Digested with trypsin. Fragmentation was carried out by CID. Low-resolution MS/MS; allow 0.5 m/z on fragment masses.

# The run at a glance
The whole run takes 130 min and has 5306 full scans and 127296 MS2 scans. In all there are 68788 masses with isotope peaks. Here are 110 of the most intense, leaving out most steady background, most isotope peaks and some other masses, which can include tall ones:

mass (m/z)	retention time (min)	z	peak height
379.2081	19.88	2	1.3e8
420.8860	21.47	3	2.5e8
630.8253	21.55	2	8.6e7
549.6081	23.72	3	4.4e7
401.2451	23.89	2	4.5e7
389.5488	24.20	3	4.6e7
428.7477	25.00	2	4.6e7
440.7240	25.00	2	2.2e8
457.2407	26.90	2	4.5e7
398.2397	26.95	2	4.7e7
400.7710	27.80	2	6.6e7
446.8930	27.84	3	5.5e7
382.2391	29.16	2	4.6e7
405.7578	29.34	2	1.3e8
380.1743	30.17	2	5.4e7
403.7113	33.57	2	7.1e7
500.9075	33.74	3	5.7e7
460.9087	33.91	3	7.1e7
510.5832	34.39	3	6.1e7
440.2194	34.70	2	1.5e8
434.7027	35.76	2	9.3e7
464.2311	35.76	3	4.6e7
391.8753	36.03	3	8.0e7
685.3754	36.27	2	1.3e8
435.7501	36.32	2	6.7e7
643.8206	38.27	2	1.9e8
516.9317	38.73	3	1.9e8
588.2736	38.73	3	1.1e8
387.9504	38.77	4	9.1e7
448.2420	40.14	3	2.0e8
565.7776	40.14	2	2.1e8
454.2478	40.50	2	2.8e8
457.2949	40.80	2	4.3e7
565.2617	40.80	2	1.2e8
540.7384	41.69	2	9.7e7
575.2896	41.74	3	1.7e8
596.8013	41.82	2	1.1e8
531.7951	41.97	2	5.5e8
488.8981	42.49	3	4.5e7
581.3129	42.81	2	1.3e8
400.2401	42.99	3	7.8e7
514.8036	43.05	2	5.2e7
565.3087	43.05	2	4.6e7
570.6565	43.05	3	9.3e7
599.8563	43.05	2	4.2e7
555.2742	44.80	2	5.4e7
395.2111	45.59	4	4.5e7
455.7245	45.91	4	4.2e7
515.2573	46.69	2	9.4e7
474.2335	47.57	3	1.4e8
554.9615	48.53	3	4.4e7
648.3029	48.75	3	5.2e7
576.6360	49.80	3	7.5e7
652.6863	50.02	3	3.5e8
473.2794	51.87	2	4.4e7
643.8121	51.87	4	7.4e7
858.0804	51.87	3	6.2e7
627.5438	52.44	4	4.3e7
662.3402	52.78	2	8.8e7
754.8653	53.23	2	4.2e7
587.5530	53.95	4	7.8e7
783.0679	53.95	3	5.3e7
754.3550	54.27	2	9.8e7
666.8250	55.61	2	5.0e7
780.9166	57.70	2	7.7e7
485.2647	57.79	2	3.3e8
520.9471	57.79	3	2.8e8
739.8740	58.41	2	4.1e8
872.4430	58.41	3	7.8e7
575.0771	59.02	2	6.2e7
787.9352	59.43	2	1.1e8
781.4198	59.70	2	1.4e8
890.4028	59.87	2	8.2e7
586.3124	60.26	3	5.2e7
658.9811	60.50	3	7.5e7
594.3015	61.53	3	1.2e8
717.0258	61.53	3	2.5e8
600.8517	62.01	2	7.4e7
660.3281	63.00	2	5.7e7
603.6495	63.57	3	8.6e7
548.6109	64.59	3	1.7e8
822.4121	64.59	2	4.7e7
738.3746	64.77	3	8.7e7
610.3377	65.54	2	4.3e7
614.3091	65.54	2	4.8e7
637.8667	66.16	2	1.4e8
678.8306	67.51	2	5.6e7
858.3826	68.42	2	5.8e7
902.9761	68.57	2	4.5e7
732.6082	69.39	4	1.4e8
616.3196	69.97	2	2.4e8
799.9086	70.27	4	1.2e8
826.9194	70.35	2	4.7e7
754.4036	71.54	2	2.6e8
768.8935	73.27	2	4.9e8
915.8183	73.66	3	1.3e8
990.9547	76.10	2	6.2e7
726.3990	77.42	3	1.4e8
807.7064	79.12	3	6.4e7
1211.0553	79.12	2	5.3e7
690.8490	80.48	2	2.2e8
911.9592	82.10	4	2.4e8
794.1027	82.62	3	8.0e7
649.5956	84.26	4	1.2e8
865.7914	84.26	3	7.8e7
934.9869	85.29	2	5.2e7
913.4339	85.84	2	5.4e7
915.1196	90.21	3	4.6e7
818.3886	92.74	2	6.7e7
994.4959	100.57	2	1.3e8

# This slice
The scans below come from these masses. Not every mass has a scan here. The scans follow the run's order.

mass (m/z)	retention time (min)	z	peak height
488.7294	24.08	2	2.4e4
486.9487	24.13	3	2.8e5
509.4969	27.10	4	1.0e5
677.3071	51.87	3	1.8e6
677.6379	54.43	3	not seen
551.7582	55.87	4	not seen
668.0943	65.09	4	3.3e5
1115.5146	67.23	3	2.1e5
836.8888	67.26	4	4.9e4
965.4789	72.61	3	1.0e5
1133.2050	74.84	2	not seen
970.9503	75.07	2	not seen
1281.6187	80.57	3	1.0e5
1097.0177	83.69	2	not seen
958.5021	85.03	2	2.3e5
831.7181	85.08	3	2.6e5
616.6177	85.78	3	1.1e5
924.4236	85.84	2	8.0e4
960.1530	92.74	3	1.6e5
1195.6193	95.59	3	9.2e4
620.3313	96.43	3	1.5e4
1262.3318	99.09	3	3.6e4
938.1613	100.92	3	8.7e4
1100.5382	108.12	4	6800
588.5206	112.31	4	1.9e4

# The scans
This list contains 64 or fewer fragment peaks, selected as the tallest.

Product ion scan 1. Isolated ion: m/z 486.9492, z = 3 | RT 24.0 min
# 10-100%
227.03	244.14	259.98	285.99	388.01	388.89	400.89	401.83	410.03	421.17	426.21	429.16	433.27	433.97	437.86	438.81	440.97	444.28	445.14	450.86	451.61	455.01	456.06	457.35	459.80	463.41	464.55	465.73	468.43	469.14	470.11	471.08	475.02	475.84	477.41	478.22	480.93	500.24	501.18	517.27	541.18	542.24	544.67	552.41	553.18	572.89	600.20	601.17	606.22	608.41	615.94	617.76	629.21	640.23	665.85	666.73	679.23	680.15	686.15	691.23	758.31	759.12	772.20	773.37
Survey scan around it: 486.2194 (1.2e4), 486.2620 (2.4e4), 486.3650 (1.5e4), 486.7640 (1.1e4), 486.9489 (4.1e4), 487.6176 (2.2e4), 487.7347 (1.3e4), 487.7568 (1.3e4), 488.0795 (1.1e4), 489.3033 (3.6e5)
Sequence: KPEAPPAKVPEAPK
Confidence: almost certain, 99%
Peak assignments:
ion	m/z
y2	244.14
y4	444.28
y5	541.18
y6	640.23
y9++	469.14
y10++	517.27
y13++	665.85
b4	426.21
b7	691.23
b9++	459.80
b11++	572.89
b12++	608.41
precursor-H2O+++	480.93
y5 isotope	542.24

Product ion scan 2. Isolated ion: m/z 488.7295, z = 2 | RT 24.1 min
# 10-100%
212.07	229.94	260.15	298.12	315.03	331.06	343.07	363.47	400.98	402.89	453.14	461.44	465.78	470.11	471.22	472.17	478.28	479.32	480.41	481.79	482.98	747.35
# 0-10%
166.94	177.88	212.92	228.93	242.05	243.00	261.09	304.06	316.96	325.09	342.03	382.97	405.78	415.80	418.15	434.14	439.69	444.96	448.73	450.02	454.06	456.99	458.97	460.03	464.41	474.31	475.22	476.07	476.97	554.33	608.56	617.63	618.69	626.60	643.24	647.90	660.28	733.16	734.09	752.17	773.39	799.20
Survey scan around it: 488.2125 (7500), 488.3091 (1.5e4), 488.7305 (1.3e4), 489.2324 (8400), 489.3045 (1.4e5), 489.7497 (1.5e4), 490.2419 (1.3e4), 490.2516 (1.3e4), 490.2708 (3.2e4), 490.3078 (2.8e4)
Sequence: GN[+0.9840]GSSQAGAAR
Confidence: less likely, 35%
Competing matches: ARDPEM[+15.9949]GGK, less likely, 5%
Peak assignments (first sequence):
ion	m/z
y8	747.35
y9++	402.89
b3	229.94
b3-H2O	212.07
b8-NH3 or y7-NH3	643.24
b8 or y7	660.28
precursor-H2O++	479.32

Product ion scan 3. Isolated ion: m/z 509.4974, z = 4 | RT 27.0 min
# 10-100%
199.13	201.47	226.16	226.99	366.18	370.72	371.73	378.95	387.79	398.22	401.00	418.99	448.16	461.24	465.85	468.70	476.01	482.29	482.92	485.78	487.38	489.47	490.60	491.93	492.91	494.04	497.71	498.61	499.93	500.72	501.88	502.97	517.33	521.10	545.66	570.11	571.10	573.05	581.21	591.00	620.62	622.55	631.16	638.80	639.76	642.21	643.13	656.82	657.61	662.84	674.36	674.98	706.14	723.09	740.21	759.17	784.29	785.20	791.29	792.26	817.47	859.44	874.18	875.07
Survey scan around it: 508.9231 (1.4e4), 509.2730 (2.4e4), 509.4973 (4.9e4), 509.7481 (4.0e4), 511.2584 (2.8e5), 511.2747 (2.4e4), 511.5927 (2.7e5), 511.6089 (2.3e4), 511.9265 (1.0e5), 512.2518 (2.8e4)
Sequence: REDCSPADKPYIEEARR
Confidence: almost certain, 99%
Peak assignments:
ion	m/z
y8++	517.33
y9++	581.21
y10++	638.80
y11++	674.36
y12++	723.09
y12+++	482.29
b7	759.17
b8	874.18
b14++	817.47
b8 isotope	875.07

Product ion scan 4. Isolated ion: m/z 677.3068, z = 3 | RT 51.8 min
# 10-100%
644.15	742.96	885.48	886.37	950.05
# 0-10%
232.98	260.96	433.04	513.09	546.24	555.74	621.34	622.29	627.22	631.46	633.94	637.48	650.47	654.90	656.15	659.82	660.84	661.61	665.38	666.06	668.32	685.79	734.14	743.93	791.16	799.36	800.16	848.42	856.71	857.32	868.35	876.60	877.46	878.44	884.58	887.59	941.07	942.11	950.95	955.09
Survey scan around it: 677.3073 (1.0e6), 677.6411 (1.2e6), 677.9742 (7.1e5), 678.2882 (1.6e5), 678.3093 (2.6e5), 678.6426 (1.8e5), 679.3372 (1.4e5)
Sequence: MEGDLNEMEIQLNHSNR
Confidence: almost certain, 99%
Peak assignments:
ion	m/z
y10++	621.34
y11++	685.79
y12++	742.96
y13++	799.36
y14++	857.32
y15++	885.48
y16++	950.05
b2	260.96
y15-H2O++	876.60
y16-H2O++	941.07
a2	232.98

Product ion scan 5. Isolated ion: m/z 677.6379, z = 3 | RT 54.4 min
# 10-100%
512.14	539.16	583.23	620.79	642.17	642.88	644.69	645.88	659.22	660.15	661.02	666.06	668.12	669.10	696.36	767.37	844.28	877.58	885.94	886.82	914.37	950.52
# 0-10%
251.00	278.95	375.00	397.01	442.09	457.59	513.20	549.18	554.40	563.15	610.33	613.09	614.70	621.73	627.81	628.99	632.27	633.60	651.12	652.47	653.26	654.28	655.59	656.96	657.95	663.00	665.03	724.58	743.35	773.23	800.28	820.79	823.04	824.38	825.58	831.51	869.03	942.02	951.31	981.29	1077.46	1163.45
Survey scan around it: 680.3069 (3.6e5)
Compared with scan 4, the neutral mass is about 0.99 Da heavier. Recurring here: that scan's y12++, y15++ and y16++.
Sequence: MEGDLNEMEIQLN[+0.9840]HSNR
Confidence: about even, 55%
Competing matches: MEGDLN[+0.9840]EMEIQLNHSNR, less likely, 25%; MEGDLNEMEIQLNHSN[+0.9840]R, less likely, 10%; MEGDLNEMEIQ[+0.9840]LNHSNR, less likely, 5%
Peak assignments (first sequence):
ion	m/z
y12++	743.35
y15++	885.94
y16++	950.52
b6	660.15
b11++	645.88
y5-H2O	610.33
b6-H2O	642.17

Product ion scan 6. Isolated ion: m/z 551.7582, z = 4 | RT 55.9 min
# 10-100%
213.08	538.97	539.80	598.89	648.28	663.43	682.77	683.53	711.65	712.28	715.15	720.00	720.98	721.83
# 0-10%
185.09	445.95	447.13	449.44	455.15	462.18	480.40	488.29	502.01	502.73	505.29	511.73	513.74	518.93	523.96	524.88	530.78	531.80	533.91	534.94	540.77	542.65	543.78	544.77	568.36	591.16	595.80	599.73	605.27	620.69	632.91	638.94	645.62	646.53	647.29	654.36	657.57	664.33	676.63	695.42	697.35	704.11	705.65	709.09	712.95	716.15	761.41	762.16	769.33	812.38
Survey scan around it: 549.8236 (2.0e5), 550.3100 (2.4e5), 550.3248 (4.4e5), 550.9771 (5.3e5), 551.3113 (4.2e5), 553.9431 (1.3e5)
Sequence: ASGEHVTEEEIESLMKDGDK
Confidence: almost certain, 99%
Peak assignments:
ion	m/z
y18+++	682.77
y19+++	711.65

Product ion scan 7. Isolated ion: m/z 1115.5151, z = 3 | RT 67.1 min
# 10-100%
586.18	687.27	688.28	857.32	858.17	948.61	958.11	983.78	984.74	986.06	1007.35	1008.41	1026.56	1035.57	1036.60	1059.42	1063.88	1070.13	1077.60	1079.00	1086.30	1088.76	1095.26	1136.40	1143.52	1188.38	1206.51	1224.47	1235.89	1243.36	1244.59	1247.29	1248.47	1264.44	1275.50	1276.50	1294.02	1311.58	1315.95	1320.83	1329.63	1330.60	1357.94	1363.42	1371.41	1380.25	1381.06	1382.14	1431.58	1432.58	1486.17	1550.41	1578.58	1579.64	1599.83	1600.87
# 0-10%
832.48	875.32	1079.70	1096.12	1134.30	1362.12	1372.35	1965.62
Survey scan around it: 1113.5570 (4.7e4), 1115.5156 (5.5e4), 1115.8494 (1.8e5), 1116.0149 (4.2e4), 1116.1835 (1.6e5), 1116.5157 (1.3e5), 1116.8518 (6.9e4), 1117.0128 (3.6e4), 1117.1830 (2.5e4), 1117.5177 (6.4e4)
Sequence: [+42.0106]-MEAAHSKSTEEC[+57.0215]LSYFGVSETTGLTPDQVK
Confidence: almost certain, 98%
Peak assignments:
ion	m/z
y5	586.18
y6	687.27
y8	857.32
y10	1059.42
y11	1188.38
y12	1275.50
y14	1431.58
y15	1578.58
b11	1243.36
b17++	986.06
b18++	1035.57
b19++	1079.00
b20++	1143.52
b22++	1244.59
b24++	1329.63
b25++	1380.25
b28++	1550.41
b29++	1599.83
b20-H2O++	1134.30
b22-NH3++ or b22-H2O++	1235.89
b23-NH3++ or b23-H2O++	1264.44
b25-H2O++ or b25-NH3++	1371.41
y27++ or b27++	1486.17
y6 isotope	688.28
y8 isotope	858.17
y12 isotope	1276.50
y14 isotope	1432.58
y15 isotope	1579.64

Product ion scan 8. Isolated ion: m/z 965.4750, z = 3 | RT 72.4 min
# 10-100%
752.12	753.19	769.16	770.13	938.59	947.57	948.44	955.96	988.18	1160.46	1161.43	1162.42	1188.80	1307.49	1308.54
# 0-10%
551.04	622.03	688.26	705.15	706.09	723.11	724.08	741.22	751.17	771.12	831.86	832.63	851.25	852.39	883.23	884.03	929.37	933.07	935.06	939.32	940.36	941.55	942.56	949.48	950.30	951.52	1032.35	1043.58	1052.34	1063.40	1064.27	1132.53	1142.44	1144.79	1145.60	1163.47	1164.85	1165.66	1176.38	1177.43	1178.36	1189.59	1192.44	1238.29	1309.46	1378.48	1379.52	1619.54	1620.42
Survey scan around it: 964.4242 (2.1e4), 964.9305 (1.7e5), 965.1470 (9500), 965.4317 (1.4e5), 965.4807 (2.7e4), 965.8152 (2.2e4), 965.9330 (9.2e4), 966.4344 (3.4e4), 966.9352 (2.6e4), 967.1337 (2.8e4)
Sequence: STMVVSWQ[+0.9840]VPVNDGGSQVIGYHLEYK
Confidence: about even, 40%
Competing matches: STMVVSWQVPVNDGGSQVIGYHLEYK isolated at M+1, less likely, 15%; STMVVSWQVPVN[+0.9840]DGGSQVIGYHLEYK, less likely, 5%
Peak assignments (first sequence):
ion	m/z
y6	852.39
y17++	938.59
y18++	988.18
y19++	1052.34
y21++	1188.80

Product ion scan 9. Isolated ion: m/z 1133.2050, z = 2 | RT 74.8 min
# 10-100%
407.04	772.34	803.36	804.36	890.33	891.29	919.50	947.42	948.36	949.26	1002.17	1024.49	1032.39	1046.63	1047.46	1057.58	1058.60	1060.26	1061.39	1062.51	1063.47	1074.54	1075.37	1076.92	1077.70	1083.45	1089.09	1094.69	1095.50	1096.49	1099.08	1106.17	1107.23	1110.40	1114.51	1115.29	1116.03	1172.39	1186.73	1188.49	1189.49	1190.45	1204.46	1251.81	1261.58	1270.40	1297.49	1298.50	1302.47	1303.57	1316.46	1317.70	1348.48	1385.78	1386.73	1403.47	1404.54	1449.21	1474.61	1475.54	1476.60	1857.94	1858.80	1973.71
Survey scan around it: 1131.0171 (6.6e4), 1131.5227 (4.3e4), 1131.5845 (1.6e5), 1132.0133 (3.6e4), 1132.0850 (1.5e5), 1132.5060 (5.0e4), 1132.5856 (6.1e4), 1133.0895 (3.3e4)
Sequence: unidentified

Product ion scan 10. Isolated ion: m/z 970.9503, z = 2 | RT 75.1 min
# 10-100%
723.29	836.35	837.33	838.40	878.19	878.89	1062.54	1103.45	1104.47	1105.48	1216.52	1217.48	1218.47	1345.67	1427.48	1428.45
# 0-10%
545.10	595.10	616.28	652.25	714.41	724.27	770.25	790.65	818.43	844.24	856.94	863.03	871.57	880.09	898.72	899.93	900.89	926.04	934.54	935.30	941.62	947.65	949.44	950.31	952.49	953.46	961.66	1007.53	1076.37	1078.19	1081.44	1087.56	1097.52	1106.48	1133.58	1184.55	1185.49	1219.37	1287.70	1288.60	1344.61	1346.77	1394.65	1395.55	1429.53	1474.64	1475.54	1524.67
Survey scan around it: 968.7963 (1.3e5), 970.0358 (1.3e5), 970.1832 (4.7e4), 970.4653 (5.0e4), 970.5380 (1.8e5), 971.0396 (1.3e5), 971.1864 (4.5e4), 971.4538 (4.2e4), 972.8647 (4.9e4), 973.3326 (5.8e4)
Sequence: unassigned

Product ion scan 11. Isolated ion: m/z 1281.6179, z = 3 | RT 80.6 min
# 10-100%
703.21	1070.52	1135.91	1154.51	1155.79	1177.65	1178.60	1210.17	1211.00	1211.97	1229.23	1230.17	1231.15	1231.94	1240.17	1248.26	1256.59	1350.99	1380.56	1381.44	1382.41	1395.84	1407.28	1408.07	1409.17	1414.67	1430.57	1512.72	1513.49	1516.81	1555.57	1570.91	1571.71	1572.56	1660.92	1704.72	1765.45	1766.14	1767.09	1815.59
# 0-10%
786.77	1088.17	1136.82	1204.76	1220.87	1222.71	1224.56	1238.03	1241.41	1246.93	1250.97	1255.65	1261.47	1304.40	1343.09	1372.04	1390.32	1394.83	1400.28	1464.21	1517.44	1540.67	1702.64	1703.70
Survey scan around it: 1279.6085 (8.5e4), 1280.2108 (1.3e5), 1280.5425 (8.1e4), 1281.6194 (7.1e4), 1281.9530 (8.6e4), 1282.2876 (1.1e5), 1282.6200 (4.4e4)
Sequence: NVVPIC[+57.0215]QPSAGVHIVMPGYYSPENMGLLDPATSDGR isolated at M+1
Confidence: about even, 55%
Peak assignments:
ion	m/z
y7	703.21
y20++	1070.52
y33++	1765.45
y33+++	1177.65
b12	1222.71
b16	1702.64
b28++	1512.72
b32++	1704.72
y21++ or b21++	1135.91
b16 isotope	1703.70

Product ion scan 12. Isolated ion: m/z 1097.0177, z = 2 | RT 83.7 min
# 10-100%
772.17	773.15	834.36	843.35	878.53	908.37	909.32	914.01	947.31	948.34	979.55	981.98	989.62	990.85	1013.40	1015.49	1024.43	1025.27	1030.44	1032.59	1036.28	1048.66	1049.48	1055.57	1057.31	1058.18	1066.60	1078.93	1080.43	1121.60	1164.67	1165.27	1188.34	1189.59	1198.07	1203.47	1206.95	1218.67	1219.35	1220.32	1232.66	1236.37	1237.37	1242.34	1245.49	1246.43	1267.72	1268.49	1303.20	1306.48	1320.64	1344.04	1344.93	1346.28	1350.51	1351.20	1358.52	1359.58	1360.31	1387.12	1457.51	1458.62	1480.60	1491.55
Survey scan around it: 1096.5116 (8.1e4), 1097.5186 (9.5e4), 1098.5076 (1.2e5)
Sequence: AGYTDQVVIGMDVAASEFYR isolated at M+1
Confidence: about even, 40%
Peak assignments:
ion	m/z
y6	772.17
y9	1057.31
y10	1188.34
y11	1245.49
y12	1358.52
y13	1457.51
y18++	1032.59
b9	947.31
b15	1491.55
y6 isotope	773.15
b9 isotope	948.34
y11 isotope	1246.43
y13 isotope	1458.62

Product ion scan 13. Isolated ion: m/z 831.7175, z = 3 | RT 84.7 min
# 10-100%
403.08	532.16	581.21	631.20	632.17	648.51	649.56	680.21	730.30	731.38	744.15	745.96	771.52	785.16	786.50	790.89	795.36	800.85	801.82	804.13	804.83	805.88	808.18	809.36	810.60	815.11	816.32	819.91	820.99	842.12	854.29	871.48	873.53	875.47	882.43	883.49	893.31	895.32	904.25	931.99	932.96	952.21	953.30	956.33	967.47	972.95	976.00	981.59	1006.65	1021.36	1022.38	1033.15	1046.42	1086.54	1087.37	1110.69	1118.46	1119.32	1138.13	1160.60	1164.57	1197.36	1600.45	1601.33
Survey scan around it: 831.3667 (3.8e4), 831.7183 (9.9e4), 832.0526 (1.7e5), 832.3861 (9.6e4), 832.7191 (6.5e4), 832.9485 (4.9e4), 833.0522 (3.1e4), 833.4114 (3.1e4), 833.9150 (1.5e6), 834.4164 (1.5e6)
Sequence: C[+39.9949]SAEEALAHPFFQEYVVEEVR
Confidence: more likely than not, 70%
Peak assignments:
ion	m/z
y3	403.08
y4	532.16
y5	631.20
y6	730.30
y7	893.31
y8	1022.38
y12++	771.52
y14++	875.47
y16++	967.47
b7	744.15
b8	815.11
b9	952.21
b14	1600.45
b14++	800.85
b15++	882.43
b17++	981.59
b18++	1046.42
b19++	1110.69
y18-H2O++	1087.37
y15++ or b16++	931.99
y5 isotope	632.17
y6 isotope	731.38
b14 isotope	1601.33

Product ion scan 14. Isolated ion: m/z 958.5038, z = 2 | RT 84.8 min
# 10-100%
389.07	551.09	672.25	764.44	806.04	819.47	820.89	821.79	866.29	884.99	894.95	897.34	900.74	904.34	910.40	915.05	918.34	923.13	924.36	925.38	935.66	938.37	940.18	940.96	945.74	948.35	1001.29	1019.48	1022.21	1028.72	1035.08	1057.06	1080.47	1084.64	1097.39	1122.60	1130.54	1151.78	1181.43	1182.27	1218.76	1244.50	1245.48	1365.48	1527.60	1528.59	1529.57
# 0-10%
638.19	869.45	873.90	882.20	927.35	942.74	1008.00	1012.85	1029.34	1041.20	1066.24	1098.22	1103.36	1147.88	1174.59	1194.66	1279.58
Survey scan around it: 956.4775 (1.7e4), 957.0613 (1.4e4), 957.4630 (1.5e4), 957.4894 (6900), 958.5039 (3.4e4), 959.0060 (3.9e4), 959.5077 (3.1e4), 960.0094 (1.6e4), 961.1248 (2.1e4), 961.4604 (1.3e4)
Sequence: FQIPSVFTVC[+57.0215]VSYLQK
Confidence: almost certain, 99%
Peak assignments:
ion	m/z
y4	551.09
y5	638.19
y7	897.34
y9	1097.39
y10	1244.50
y13	1527.60
y13++	764.44
y14++	820.89
y15++	884.99
b3	389.07
b6	672.25
b9	1019.48
b12	1365.48
y9 isotope	1098.22
y10 isotope	1245.48

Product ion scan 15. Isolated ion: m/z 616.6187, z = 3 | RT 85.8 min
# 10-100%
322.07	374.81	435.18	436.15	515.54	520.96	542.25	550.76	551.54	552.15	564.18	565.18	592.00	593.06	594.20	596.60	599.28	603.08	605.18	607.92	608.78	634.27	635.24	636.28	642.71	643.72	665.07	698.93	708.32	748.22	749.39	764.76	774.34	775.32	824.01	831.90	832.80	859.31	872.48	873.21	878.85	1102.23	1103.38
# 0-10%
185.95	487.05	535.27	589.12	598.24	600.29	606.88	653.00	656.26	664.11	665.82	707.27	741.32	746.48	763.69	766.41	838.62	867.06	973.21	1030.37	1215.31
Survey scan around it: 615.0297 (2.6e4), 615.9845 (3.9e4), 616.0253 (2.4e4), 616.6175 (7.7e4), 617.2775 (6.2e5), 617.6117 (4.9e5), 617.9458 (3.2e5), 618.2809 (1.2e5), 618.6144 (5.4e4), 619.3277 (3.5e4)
Sequence: NADGYIDAEELAEIFR and a sodium ion in place of a proton (+21.982 Da), position not fixed by the fragments
Confidence: highly likely, 90%
Peak assignments:
ion	m/z
y2	322.07
y3	435.18
y4	564.18
y5	635.24
y6	748.22
y6++	374.81
y10++	607.92
y11++	664.11
y13++	774.34
y14++	831.90
b2	185.95
b5	520.96
b6	634.27
b12++	642.71
b13++	707.27
b14++	763.69
b11-H2O++	598.24
b10++ or y9++	550.76
y3 isotope	436.15
y4 isotope	565.18
y5 isotope	636.28

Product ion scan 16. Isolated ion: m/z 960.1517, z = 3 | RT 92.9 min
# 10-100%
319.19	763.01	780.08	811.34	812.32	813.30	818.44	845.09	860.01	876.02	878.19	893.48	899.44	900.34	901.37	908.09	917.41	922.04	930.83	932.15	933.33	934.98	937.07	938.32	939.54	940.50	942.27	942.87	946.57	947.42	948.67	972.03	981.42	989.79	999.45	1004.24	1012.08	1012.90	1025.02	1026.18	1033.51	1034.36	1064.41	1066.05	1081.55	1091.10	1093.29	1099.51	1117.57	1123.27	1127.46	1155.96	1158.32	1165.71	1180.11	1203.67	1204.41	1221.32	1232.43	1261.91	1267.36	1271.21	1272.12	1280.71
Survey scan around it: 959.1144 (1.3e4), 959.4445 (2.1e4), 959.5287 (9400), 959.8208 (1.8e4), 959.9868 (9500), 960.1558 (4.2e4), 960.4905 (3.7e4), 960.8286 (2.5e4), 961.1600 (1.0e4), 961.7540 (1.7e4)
Sequence: EPLFETVTSLDSFGNLEVSPPVTVN[+0.9840]GK isolated at M+1
Confidence: more likely than not, 80%
Peak assignments:
ion	m/z
y3	319.19
y8	812.32
y9	899.44
y11	1127.46
y15++	780.08
b8	917.41
b10	1117.57
b11	1232.43
b16++	876.02
b17++	940.50
b19++	1033.51
b22++	1180.11
b10-H2O	1099.51
b24-H2O++	1271.21
y8 isotope	813.30

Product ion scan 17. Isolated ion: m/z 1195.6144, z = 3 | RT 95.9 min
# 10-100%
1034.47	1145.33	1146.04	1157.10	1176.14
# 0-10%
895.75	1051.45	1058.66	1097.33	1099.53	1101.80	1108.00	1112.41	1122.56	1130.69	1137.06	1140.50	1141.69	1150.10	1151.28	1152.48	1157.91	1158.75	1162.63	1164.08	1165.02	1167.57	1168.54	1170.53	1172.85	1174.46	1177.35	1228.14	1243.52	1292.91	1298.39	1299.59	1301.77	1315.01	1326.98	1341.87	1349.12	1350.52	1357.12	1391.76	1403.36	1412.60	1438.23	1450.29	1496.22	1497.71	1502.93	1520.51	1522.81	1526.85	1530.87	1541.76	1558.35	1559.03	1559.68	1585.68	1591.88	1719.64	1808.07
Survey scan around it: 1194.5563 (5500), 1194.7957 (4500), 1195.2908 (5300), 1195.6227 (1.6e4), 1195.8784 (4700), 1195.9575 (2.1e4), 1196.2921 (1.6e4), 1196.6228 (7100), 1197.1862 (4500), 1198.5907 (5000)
Sequence: LPSGIGC[+57.0215]STILSPEGSAQFAAQIFGLNN[+0.9840]HLVWAK
Confidence: about even, 40%
Competing matches: LPSGIGC[+57.0215]STILSPEGSAQFAAQIFGLN[+0.9840]NHLVWAK, less likely, 35%
Peak assignments (first sequence):
ion	m/z
y11	1299.59
y19++	1058.66
y23++	1243.52
y28++	1530.87
b11	1099.53

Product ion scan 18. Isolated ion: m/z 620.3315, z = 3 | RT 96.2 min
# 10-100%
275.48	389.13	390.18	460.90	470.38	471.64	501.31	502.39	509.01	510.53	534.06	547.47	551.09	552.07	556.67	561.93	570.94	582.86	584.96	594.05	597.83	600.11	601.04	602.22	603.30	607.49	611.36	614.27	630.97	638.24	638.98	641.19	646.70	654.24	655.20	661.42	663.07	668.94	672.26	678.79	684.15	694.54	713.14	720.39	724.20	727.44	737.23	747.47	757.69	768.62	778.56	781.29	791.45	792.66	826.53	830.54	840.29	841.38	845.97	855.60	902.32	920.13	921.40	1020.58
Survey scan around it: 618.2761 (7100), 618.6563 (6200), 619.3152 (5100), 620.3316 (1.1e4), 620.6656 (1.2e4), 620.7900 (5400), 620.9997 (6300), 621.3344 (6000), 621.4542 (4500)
Against scan 14, the neutral mass is about 57.02 Da lighter. Recurring here: that scan's b3, b6, y4 and y5. Shifted by that mass: that scan's y7 to 840.29.
Sequence: FQIPSVFTVCVSYLQK
Confidence: almost certain, 99%
Peak assignments:
ion	m/z
y4	551.09
y5	638.24
y6	737.23
y7	840.29
y8++	470.38
b3	389.13
b6	672.26
b8++	460.90
b10++	561.93
b11++	611.36
b6-H2O	654.24
b8-H2O	902.32
b9-H2O++	501.31
b11-H2O++	602.22
b13-H2O++	727.44
b12++ or b6-NH3	655.20
y14++ or b14++	792.66
precursor-H2O+++	614.27
y4 isotope	552.07
y7 isotope	841.38

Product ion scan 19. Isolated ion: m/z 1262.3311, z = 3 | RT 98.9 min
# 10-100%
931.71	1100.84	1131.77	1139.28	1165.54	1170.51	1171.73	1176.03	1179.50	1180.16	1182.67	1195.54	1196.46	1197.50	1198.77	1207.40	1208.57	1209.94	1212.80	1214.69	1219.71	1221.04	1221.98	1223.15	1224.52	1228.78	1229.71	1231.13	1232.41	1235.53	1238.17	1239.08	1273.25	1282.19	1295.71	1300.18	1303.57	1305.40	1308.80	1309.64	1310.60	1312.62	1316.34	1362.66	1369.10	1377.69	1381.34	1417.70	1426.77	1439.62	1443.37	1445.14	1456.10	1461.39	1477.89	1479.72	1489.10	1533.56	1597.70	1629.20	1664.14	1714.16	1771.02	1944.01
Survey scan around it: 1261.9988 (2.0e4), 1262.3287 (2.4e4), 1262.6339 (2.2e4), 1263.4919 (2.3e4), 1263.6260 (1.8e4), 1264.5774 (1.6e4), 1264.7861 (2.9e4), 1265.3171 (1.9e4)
Sequence: none found

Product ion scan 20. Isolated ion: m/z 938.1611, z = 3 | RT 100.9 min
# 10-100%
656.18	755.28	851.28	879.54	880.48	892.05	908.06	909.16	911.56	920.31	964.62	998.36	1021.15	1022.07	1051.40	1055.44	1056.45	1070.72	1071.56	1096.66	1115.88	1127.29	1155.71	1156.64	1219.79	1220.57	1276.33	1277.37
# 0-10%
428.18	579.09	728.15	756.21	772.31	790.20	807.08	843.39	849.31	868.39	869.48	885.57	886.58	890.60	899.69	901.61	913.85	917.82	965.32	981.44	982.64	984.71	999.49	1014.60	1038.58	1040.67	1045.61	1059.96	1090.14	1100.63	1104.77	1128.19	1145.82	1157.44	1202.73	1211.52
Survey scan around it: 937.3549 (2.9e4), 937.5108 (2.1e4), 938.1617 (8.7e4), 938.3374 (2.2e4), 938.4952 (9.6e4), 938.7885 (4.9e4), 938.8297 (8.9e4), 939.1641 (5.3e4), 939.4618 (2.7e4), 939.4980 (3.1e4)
Sequence: FNIQGLVIIGGFEAYTGGLELMEGRK
Confidence: highly likely, 90%
Peak assignments:
ion	m/z
y16++	879.54
y17++	908.06
y18++	964.62
y19++	1021.15
y20++	1070.72
y21++	1127.29
y22++	1155.71
y23++	1219.79
y24++	1276.33
b7	772.31
b8	885.57
b10	1055.44
b20++	1040.67
y9-H2O	1014.60
b10-NH3	1038.58
y15++ or y24+++	851.28
b10 isotope	1056.45

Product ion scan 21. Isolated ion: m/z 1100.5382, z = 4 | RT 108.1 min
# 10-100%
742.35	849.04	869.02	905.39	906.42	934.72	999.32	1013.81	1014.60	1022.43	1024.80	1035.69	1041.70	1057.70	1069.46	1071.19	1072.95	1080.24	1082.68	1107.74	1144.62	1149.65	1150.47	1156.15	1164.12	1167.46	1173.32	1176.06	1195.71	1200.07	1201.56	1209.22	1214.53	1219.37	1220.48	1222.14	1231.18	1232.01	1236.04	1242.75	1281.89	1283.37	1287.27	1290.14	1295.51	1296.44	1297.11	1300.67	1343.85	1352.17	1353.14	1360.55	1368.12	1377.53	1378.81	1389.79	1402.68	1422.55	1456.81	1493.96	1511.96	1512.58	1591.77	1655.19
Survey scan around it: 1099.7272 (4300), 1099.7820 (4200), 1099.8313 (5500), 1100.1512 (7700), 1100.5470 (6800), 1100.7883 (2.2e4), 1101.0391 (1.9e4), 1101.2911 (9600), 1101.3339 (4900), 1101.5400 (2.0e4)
Sequence: WRPPDQIGAAGLDGYVLEYCFEGTEDWIVANTDLIDKTK
Confidence: highly likely, 90%
Peak assignments:
ion	m/z
y21++	1231.18
y22++	1295.51
y23++	1352.17
y26++	1511.96
y37+++	1353.14
b13	1377.53
b16++	849.04
b28++	1591.77
y21-H2O++	1222.14
b13-NH3	1360.55
b11 or y20++	1149.65

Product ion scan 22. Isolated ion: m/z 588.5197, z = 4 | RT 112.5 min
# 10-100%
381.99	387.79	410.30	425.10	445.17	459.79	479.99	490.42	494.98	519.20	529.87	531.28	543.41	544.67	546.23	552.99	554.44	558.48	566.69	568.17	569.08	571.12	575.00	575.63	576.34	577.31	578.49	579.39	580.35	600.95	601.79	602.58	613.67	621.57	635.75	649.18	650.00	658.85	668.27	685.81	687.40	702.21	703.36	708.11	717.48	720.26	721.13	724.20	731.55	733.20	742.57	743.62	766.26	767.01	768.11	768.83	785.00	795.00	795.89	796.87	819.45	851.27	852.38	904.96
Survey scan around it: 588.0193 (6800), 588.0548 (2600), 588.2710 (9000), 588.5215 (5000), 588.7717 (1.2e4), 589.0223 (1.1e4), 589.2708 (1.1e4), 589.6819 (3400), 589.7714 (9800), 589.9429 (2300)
Sequence: unknown

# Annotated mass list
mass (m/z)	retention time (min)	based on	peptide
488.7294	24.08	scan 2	GN[+0.9840]GSSQAGAAR (only a guess)
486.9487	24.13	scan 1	KPEAPPAKVPEAPK
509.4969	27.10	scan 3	REDCSPADKPYIEEARR
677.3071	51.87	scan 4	MEGDLNEMEIQLNHSNR
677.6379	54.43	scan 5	MEGDLNEMEIQLN[+0.9840]HSNR (site uncertain)
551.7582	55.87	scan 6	ASGEHVTEEEIESLMKDGDK
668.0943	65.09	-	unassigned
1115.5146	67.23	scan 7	[+42.0106]-MEAAHSKSTEEC[+57.0215]LSYFGVSETTGLTPDQVK
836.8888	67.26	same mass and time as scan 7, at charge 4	[+42.0106]-MEAAHSKSTEEC[+57.0215]LSYFGVSETTGLTPDQVK
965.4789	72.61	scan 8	STMVVSWQ[+0.9840]VPVNDGGSQVIGYHLEYK (only a guess)
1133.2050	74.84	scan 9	unassigned
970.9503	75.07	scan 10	unassigned
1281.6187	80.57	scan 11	NVVPIC[+57.0215]QPSAGVHIVMPGYYSPENMGLLDPATSDGR isolated at M+1 (uncertain)
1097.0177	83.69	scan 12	AGYTDQVVIGMDVAASEFYR isolated at M+1 (only a guess)
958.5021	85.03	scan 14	FQIPSVFTVC[+57.0215]VSYLQK
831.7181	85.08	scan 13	C[+39.9949]SAEEALAHPFFQEYVVEEVR (uncertain)
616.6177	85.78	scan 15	NADGYIDAEELAEIFR plus a sodium ion in place of a proton (+21.982 Da), site not determined
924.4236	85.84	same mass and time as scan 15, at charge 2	NADGYIDAEELAEIFR, carrying a sodium ion in place of a proton (+21.982 Da) at an undetermined site
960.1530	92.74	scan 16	EPLFETVTSLDSFGNLEVSPPVTVN[+0.9840]GK isolated at M+1 (uncertain)
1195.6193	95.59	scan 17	LPSGIGC[+57.0215]STILSPEGSAQFAAQIFGLNN[+0.9840]HLVWAK (only a guess)
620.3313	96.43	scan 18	FQIPSVFTVCVSYLQK
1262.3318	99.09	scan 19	unassigned
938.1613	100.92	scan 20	FNIQGLVIIGGFEAYTGGLELMEGRK
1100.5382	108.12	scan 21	WRPPDQIGAAGLDGYVLEYCFEGTEDWIVANTDLIDKTK
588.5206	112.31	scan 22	unassigned